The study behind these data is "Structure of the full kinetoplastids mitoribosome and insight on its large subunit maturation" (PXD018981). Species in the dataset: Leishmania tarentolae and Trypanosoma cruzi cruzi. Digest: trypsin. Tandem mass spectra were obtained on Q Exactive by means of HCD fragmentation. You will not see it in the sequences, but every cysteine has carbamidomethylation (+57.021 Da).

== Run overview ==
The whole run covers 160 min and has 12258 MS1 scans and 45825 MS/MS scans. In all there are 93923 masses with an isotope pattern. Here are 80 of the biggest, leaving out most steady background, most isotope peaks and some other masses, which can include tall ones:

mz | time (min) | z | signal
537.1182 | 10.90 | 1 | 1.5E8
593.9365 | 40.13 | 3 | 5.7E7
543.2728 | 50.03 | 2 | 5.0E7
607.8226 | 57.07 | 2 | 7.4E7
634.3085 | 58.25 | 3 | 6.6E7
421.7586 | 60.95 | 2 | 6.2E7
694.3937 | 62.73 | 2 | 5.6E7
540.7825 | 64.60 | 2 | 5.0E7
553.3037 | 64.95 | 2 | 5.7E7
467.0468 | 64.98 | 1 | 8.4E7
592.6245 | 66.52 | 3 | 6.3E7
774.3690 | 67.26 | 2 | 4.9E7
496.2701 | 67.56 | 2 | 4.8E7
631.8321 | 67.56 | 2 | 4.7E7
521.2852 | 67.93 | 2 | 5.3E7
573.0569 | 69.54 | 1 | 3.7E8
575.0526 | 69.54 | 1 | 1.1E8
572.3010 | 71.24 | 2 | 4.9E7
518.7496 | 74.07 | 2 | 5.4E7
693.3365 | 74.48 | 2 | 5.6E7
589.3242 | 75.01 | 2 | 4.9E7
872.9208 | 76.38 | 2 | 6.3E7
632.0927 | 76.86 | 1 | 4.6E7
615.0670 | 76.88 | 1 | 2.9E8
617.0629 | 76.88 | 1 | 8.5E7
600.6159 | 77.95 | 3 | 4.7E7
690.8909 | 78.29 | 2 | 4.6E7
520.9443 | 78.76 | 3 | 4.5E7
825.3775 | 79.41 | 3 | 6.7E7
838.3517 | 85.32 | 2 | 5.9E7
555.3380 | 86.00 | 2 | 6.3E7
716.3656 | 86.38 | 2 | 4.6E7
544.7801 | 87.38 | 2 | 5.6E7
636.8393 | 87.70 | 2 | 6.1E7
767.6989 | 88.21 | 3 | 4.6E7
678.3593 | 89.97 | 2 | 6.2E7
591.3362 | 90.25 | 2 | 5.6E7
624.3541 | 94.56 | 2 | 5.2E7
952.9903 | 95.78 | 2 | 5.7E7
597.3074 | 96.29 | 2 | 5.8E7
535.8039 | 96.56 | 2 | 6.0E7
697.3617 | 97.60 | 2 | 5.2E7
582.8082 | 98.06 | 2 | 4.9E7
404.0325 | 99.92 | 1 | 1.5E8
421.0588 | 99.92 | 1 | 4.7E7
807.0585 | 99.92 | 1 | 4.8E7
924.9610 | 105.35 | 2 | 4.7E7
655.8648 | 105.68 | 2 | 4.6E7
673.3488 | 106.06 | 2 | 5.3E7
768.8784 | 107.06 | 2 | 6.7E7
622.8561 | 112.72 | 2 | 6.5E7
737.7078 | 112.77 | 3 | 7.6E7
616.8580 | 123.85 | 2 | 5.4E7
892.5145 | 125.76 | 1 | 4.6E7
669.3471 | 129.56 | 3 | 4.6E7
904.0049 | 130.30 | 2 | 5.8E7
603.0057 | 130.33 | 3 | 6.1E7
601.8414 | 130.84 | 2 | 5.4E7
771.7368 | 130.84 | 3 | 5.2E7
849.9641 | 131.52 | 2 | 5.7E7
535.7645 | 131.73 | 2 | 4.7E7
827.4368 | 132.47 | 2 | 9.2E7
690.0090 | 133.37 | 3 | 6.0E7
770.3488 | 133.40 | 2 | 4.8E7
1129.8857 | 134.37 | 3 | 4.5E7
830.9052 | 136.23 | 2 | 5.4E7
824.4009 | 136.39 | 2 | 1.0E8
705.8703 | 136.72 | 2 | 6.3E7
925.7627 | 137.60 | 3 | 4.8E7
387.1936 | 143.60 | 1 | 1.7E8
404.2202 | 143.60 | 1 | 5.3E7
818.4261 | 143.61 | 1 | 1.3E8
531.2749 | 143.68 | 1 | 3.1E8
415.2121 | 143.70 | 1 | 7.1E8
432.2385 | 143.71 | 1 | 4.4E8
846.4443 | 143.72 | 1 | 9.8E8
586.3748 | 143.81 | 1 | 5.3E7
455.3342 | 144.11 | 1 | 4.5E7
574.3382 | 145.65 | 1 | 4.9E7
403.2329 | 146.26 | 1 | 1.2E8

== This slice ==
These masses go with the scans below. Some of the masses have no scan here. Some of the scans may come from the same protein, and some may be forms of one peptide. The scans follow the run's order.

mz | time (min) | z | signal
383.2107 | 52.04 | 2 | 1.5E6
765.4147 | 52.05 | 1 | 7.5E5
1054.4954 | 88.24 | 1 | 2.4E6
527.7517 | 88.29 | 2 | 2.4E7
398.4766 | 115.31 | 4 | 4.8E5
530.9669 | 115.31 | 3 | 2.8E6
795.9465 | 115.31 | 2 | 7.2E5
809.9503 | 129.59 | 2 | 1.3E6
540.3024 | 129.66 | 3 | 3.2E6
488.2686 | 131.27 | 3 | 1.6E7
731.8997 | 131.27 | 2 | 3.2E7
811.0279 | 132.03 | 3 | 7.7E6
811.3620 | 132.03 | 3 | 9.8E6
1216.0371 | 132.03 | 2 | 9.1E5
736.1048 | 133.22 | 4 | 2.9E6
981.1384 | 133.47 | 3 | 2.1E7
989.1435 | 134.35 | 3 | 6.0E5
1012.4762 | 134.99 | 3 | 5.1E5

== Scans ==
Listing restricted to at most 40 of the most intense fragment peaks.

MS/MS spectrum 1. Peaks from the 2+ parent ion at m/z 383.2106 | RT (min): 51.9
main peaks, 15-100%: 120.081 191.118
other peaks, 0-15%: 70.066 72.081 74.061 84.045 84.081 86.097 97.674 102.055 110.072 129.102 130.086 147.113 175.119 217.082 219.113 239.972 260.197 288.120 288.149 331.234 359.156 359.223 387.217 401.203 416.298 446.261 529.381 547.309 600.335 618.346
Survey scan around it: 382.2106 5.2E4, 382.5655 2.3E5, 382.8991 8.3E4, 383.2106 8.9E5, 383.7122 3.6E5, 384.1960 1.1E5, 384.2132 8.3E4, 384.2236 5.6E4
Proposed sequence: FATDALK
Confidence in the match: 99%
Alternative assignments: none close
Assignments: F immonium 120.081 | a2 191.118 | y5 547.309 | ATD internal 288.120 | L/I immonium 86.097 | y6 618.346 | y1 147.113 | b2 219.113 | y1-18 129.102 | K-17 immonium 84.081 | y3 331.234 | y2 260.197 | T immonium 74.061 | y1-17 130.086 | ATDA internal 359.156 | y4 446.261 | y6-18 600.335 | TD internal 217.082 | TDAL internal 401.203

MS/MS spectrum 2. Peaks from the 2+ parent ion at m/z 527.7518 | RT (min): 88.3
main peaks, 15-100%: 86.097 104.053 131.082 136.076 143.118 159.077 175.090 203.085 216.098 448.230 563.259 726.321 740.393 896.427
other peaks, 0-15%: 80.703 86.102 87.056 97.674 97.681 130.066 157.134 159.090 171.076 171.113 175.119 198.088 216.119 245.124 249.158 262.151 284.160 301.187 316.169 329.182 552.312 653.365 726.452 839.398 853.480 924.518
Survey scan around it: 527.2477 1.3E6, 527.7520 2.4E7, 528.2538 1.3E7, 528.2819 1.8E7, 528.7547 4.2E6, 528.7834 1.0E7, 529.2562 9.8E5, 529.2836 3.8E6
Proposed sequence: SAGLYDWSR
Confidence in the match: 99%
Alternative assignments: none close
Assignments: a2 131.082 | L/I immonium 86.097 | y5 726.321 | b3 216.098 | b2 159.077 | y7 896.427 | GL-28 internal 143.118 | y3 448.230 | y4 563.259 | Y immonium 136.076 | a4 301.187 | y1 175.119 | GL internal 171.113 | y6 839.398 | y2 262.151 | W immonium 159.090 | b4 329.182 | y2-17 245.124 | b3-18 198.088
Likely also present: MALSTYTLR, charge 2, m/z 528.28; its peaks: b2 203.085 | b3 316.169 | y4 552.312 | y5 653.365 | y6 740.393 | y7 853.480 | y8 924.518

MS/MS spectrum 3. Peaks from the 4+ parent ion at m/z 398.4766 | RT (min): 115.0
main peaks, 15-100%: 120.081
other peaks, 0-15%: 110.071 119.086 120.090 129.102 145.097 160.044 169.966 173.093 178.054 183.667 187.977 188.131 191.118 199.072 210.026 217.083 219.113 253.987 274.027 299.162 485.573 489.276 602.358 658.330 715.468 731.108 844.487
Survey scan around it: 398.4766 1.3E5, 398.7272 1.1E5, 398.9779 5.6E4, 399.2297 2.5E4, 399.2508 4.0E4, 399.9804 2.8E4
Proposed sequence: FATDALKELLGERK
Confidence in the match: 90%
Alternative assignments: none close
Assignments: F immonium 120.081 | y1-18 129.102 | y4 489.276 | a2 191.118 | AT-28 internal 145.097 | TD-18 internal 199.072 | AT internal 173.093 | y7 844.487 | y5 602.358 | TD internal 217.083 | b2 219.113

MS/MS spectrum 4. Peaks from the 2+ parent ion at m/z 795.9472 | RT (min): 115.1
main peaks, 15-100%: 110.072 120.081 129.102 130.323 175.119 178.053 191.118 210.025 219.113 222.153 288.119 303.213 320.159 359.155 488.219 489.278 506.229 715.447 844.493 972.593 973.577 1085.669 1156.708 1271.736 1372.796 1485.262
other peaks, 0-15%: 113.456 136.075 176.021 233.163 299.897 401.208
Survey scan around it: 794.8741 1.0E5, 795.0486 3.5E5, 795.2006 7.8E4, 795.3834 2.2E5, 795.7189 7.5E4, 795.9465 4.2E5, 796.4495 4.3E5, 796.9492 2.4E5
Same neutral mass as scan 3, in a different charge state and at about the same time. Recurring here: scan 3's b2, y4 and y7.
Proposed sequence: FATDALKELLGERK
Confidence in the match: 99%
Alternative assignments: none close
Assignments: y7 844.493 | F immonium 120.081 | y8 972.593 | b2 219.113 | y4 489.278 | ATD internal 288.119 | y9 1085.669 | y1-18 129.102 | a2 191.118 | y12 1372.796 | y2 303.213 | y6 715.447 | ATDA internal 359.155 | y10 1156.708 | b5-18 488.219 | y11 1271.736 | b3 320.159 | b5 506.229

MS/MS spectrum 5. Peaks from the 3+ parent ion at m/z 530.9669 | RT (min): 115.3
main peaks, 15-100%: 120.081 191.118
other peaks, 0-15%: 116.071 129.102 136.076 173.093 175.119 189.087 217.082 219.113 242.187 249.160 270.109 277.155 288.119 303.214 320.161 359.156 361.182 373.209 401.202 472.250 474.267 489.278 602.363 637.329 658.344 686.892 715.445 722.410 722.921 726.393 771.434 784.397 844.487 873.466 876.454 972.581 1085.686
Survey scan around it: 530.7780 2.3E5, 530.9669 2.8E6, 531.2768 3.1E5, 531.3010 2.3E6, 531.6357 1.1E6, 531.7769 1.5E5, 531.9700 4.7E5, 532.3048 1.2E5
Same neutral mass as scan 4, in a different charge state and at about the same time. Shared peaks include that scan's b2, b3, y2, y4, y6, y7 and y8.
Proposed sequence: FATDALKELLGERK
Confidence in the match: 99%
Alternative assignments: none close
Assignments: F immonium 120.081 | a2 191.118 | b2 219.113 | y4 489.278 | ATD internal 288.119 | y1-18 129.102 | y7 844.487 | y5 602.363 | y8 972.581 | y6 715.445 | TD internal 217.082 | y12^2 686.892 | y2 303.214 | ATDA internal 359.156 | y13^2 722.410 | TDAL internal 401.202 | TD-28 internal 189.087 | ATD-18 internal 270.109 | LK internal 242.187 | AT internal 173.093 | y4-17 472.250 | b3 320.161

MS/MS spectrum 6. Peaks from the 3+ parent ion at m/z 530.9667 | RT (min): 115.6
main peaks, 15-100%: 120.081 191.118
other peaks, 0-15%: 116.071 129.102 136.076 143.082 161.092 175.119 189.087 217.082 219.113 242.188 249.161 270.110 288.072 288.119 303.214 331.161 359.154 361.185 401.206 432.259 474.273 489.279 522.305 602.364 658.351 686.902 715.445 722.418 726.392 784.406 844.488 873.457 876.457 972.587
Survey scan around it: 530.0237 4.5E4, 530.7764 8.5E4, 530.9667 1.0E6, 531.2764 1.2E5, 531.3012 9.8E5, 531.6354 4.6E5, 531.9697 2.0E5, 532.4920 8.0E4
Same precursor as scan 5 and at about the same time. Recurring here: scan 5's y2, y4, y5, y6, y7, y8, y12^2 and y13^2.
Proposed sequence: FATDALKELLGERK
Confidence in the match: 99%
Alternative assignments: none close
Assignments: F immonium 120.081 | a2 191.118 | b2 219.113 | y4 489.279 | y1-18 129.102 | ATD internal 288.119 | y7 844.488 | y5 602.364 | y8 972.587 | TD internal 217.082 | y6 715.445 | y2 303.214 | TD-28 internal 189.087 | ATDA internal 359.154 | TDAL internal 401.206 | b8 876.457 | ATD-18 internal 270.110 | LK internal 242.188 | y3 432.259 | y12^2 686.902 | y13^2 722.418

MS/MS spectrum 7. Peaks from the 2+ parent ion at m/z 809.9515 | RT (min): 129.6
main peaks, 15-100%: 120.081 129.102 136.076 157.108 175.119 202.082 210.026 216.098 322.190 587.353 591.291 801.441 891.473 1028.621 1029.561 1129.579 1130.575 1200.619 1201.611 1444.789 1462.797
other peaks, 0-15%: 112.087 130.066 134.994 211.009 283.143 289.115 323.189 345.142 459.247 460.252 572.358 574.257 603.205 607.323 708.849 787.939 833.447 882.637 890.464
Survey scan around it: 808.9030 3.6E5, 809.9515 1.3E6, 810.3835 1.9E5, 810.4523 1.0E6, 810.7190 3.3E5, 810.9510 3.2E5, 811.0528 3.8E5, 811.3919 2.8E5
Proposed sequence: RFATDALKELLGER
Confidence in the match: 90%
Alternative assignments: none close
Assignments: y1 175.119 | b5 591.291 | y9 1028.621 | parent-17^2 801.441 | y1-18 157.108 | F immonium 120.081 | b13 1444.789 | y13 1462.797 | y5 587.353 | R-17 immonium 112.087

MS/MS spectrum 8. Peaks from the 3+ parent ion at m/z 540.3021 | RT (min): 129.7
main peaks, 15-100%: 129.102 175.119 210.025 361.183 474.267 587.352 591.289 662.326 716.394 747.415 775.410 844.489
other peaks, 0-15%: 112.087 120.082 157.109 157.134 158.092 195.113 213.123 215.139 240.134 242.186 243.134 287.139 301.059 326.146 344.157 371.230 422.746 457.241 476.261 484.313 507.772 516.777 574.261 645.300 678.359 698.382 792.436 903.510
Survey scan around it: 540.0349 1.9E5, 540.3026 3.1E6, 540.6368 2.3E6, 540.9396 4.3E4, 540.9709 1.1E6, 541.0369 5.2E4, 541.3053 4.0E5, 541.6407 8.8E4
Same neutral mass as scan 7, in a different charge state and at about the same time. Shared peaks include scan 7's b5, y1 and y5.
Proposed sequence: RFATDALKELLGER
Confidence in the match: 99%
Alternative assignments: none close
Assignments: y6 716.394 | b7 775.410 | b5 591.289 | b6 662.326 | y5 587.352 | y4 474.267 | a7 747.415 | y7 844.489 | y3 361.183 | y1 175.119 | y6-18 698.382 | b9^2 516.777 | b8 903.510 | y3-17 344.157 | b5-17 574.261 | y1-17 158.092 | LK internal 242.186 | EL-28 internal 215.139 | y7^2 422.746 | LKE internal 371.230 | EL internal 243.134 | y4-17 457.241 | y1-18 157.109 | b9-18^2 507.772 | F immonium 120.082 | b4 476.261 | R-17 immonium 112.087 | LKEL internal 484.313 | b6-17 645.300 | y2-17 287.139

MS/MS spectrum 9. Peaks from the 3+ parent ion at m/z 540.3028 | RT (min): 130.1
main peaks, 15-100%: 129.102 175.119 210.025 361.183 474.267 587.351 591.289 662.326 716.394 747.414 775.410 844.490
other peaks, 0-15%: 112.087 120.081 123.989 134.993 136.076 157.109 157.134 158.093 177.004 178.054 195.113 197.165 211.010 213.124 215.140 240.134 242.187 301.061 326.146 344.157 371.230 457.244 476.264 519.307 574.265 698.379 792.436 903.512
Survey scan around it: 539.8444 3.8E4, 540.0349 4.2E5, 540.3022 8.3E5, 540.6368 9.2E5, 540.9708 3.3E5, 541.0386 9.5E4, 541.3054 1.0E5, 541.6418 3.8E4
Same neutral mass as scan 7, in a different charge state. The peaks in common include that scan's b5, y1 and y5.
Proposed sequence: RFATDALKELLGER
Confidence in the match: 99%
Alternative assignments: none close
Assignments: y6 716.394 | b5 591.289 | b7 775.410 | b6 662.326 | y5 587.351 | y4 474.267 | y3 361.183 | a7 747.414 | y1 175.119 | y7 844.490 | y6-18 698.379 | F immonium 120.081 | y3-17 344.157 | y1-17 158.093 | b8 903.512 | LK internal 242.187 | LKE internal 371.230 | y1-18 157.109 | b5-17 574.265 | y4-17 457.244 | R-17 immonium 112.087 | b4 476.264

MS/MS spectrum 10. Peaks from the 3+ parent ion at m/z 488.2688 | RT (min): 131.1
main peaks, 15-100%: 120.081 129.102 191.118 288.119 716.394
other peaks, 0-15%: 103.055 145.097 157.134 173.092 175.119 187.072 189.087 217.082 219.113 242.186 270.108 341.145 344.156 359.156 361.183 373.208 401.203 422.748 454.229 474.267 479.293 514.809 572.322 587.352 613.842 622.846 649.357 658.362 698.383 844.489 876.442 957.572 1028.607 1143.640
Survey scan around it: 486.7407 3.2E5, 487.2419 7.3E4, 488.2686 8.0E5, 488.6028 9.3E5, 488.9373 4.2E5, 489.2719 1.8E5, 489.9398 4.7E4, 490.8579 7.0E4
Relative to scan 3, the neutral mass is about 128.09 Da lighter. The peaks in common include scan 3's b2. Moved by the same mass: that scan's y4 to 361.183 (y3 here), y5 to 474.267 (y4 here), y7 to 716.394 (y6 here).
Proposed sequence: FATDALKELLGER
Confidence in the match: 99%
Alternative assignments: none close
Assignments: F immonium 120.081 | a2 191.118 | y6 716.394 | ATD internal 288.119 | y7 844.489 | y3 361.183 | y4 474.267 | b2 219.113 | y5 587.352 | y11^2 622.846 | TD internal 217.082 | y12^2 658.362 | y1 175.119 | ATDA internal 359.156 | y8 957.572 | y10^2 572.322 | y9^2 514.809 | y7^2 422.748 | ATD-18 internal 270.108 | LK internal 242.186 | y12-18^2 649.357 | y9 1028.607 | DA internal 187.072 | y6-18 698.383 | y8^2 479.293 | AT internal 173.092 | TDAL internal 401.203 | AT-28 internal 145.097 | TD-28 internal 189.087 | y11-18^2 613.842 | y3-17 344.156 | y10 1143.640 | b8 876.442

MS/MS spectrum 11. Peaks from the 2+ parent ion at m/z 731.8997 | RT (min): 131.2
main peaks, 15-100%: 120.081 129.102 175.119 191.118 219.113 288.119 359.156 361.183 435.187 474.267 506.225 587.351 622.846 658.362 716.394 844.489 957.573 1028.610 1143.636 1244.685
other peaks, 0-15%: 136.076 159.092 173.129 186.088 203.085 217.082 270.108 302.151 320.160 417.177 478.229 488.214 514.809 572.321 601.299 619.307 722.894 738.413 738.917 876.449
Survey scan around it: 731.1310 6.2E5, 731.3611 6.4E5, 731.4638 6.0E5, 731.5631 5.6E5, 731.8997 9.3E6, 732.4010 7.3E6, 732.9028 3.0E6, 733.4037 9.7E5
Same neutral mass as scan 10, at another charge and at about the same time. Shared peaks include that scan's y7, y8, y9, y9^2, y10, y10^2, y11^2 and y12^2.
Proposed sequence: FATDALKELLGER
Confidence in the match: 99%
Alternative assignments: none close
Assignments: y7 844.489 | y6 716.394 | F immonium 120.081 | b2 219.113 | a2 191.118 | y8 957.573 | y9 1028.610 | y5 587.351 | y3 361.183 | y1 175.119 | y11 1244.685 | ATD internal 288.119 | y11^2 622.846 | y10 1143.636 | y4 474.267 | b5 506.225 | b4 435.187 | ATDA internal 359.156 | y12^2 658.362 | b3 320.160 | a5 478.229 | b5-18 488.214 | parent-18^2 722.894 | TD internal 217.082 | b4-18 417.177 | y10^2 572.321 | y9^2 514.809 | b8 876.449 | b3-18 302.151 | ATD-18 internal 270.108 | b6 619.307 | b6-18 601.299

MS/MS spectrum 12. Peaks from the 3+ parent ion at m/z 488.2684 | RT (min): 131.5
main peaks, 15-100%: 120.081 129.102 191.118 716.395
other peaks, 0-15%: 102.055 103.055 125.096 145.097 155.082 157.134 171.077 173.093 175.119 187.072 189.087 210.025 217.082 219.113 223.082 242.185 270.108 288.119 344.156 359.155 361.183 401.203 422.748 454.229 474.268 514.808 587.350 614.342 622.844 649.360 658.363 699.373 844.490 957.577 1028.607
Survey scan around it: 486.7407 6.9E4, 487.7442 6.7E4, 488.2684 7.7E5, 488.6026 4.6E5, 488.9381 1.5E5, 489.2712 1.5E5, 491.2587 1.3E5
Same precursor as scan 10 and at about the same time. The peaks in common include that scan's y6, y7, y7^2, y8, y9, y9^2, y11^2 and y12^2.
Proposed sequence: FATDALKELLGER
Confidence in the match: 99%
Alternative assignments: none close
Assignments: F immonium 120.081 | a2 191.118 | y6 716.395 | ATD internal 288.119 | y7 844.490 | y3 361.183 | y5 587.350 | y4 474.268 | b2 219.113 | y1 175.119 | TD internal 217.082 | y12^2 658.363 | ATDA internal 359.155 | y8 957.577 | y11^2 622.844 | ATD-18 internal 270.108 | LK internal 242.185 | y9^2 514.808 | TDAL internal 401.203 | AT-28 internal 145.097 | y7^2 422.748 | y12-18^2 649.360 | TD-28 internal 189.087 | DA internal 187.072 | y9 1028.607 | y3-17 344.156 | AT internal 173.093 | AT-18 internal 155.082 | E immonium 102.055 | y6-17 699.373

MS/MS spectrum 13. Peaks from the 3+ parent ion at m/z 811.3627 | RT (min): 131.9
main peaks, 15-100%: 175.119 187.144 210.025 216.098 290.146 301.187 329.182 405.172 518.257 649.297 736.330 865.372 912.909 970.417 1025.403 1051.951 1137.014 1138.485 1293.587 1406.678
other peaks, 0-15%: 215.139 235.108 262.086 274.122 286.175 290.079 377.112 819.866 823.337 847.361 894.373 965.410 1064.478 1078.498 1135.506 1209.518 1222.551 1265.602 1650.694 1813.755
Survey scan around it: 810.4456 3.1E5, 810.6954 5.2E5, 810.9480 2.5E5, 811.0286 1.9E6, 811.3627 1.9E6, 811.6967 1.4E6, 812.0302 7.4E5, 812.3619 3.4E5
Proposed sequence: SAGLYDWSRDAALCESMLDDR selected as M+1
Confidence in the match: 99%
Alternative assignments: none close
Assignments: b3 216.098 | y2 290.146 | y8 1025.403 | y6 736.330 | y1 175.119 | a4 301.187 | y7 865.372 | y17^2 1051.951 | b12 1293.587 | y4 518.257 | y16^2 970.417 | b4 329.182 | y5 649.297 | y9 1138.485 | b13 1406.678 | y15^2 912.909 | y3 405.172 | CE internal 290.079 | y10 1209.518 | LC internal 274.122 | CES internal 377.112 | b11 1222.551 | y7-18 847.361 | y14^2 819.866 | CE-28 internal 262.086

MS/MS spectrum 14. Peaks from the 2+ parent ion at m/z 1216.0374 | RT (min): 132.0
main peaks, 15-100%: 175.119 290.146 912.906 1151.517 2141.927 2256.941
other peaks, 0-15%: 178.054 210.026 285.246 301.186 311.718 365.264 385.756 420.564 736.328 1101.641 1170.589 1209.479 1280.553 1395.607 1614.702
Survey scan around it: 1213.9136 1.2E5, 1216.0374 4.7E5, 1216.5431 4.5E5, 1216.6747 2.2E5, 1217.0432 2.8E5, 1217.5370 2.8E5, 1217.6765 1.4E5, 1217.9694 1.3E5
Proposed sequence: SAGLYDWSRDAALCESMLDDR
Confidence in the match: 90%
Alternative assignments: none close
Assignments: y2 290.146 | y1 175.119 | b19 2141.927 | b20 2256.941 | y15^2 912.906 | b10 1151.517 | y11 1280.553 | y6 736.328

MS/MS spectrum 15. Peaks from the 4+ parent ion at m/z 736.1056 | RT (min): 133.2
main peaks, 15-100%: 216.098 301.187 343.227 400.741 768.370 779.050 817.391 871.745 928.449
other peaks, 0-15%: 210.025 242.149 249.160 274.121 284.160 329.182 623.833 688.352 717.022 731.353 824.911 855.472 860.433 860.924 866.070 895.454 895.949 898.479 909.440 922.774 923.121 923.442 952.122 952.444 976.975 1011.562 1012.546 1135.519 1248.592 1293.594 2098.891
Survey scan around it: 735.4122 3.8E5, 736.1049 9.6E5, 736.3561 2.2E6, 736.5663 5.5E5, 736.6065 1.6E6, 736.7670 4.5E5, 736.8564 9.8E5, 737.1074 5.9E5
Proposed sequence: SAGLYDWSRDAALCESMLDDRQLLR
Confidence in the match: 99%
Alternative assignments: none close
Assignments: y23^3 928.449 | y21^3 871.745 | b3 216.098 | y19^3 779.050 | y20^3 817.391 | a4 301.187 | y6^2 400.741 | y5^2 343.227 | y12^2 768.370 | y22^3 909.440 | y10^2 623.833 | y13^2 824.911 | b4 329.182 | y11^2 688.352 | y15^2 895.949 | y24^3 952.122 | y18^3 717.022 | y14^2 860.433 | b12 1293.594 | y7-17 898.479 | y8-17 1011.562 | QL internal 242.149 | WS internal 274.121

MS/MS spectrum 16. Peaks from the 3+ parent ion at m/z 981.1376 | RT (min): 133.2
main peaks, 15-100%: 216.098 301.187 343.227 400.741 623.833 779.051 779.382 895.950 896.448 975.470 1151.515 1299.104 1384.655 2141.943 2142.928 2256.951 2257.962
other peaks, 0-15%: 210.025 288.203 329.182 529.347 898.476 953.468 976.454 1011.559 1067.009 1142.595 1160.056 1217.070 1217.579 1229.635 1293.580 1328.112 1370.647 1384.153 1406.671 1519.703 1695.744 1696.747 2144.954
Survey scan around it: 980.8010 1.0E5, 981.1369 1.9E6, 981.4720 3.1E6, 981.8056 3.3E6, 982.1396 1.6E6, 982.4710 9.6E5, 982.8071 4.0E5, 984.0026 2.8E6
The same neutral mass as scan 15, at another charge and at about the same time. Shared peaks include that scan's b3, b4, b12, y5^2, y6^2, y10^2 and y15^2.
Proposed sequence: SAGLYDWSRDAALCESMLDDRQLLR
Confidence in the match: 99%
Alternative assignments: none close
Assignments: y5^2 343.227 | y6^2 400.741 | b20 M+1 2257.962 | b3 216.098 | b24^2 M+1 1384.655 | y15^2 M+1 896.448 | y10^2 623.833 | b10 1151.515 | parent-17^3 975.470 | b19 2141.943 | y15^2 895.950 | a4 301.187 | b20 2256.951 | y7-17 898.476 | b4 329.182 | b24^2 1384.153 | b15 M+1 1696.747 | y20-17^2 M+1 1217.579 | b12 1293.580 | y8-17 1011.559 | y4 529.347 | b13 1406.671 | b15 1695.744 | y10-17 1229.635 | y9-17 1142.595 | y2 288.203 | y16^2 953.468 | y20-17^2 1217.070

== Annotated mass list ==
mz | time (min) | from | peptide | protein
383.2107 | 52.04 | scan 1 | FATDALK | Uncharacterized protein (A0A640KK59)
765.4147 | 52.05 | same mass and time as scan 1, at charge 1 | FATDALK | Uncharacterized protein (A0A640KK59)
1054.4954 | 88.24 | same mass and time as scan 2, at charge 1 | SAGLYDWSR | Uncharacterized protein (A0A640KK59)
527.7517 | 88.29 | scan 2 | SAGLYDWSR | Uncharacterized protein (A0A640KK59)
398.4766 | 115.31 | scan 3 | FATDALKELLGERK | Uncharacterized protein (A0A640KK59)
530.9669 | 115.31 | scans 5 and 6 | FATDALKELLGERK | Uncharacterized protein (A0A640KK59)
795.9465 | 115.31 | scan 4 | FATDALKELLGERK | Uncharacterized protein (A0A640KK59)
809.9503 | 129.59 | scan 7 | RFATDALKELLGER | Uncharacterized protein (A0A640KK59)
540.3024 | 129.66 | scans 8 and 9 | RFATDALKELLGER | Uncharacterized protein (A0A640KK59)
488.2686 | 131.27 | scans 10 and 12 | FATDALKELLGER | Uncharacterized protein (A0A640KK59)
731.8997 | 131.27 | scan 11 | FATDALKELLGER | Uncharacterized protein (A0A640KK59)
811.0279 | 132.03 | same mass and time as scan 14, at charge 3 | SAGLYDWSRDAALCESMLDDR | Uncharacterized protein (A0A640KK59)
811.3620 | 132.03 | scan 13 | SAGLYDWSRDAALCESMLDDR selected as M+1 | Uncharacterized protein (A0A640KK59)
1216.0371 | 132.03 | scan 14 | SAGLYDWSRDAALCESMLDDR | Uncharacterized protein (A0A640KK59)
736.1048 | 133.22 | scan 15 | SAGLYDWSRDAALCESMLDDRQLLR | Uncharacterized protein (A0A640KK59)
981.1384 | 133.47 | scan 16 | SAGLYDWSRDAALCESMLDDRQLLR | Uncharacterized protein (A0A640KK59)
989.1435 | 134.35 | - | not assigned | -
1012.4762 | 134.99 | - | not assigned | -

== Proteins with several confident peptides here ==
- Scans 1, 2, 3, 4, 5, 6, 7, 8, 9, 10, 11, 12, 13, 14, 15 and 16: 7 peptides of Uncharacterized protein (LtaPh_2706400, A0A640KK59). These scans cover residues 380-394 and 405-429 of its 891 residues.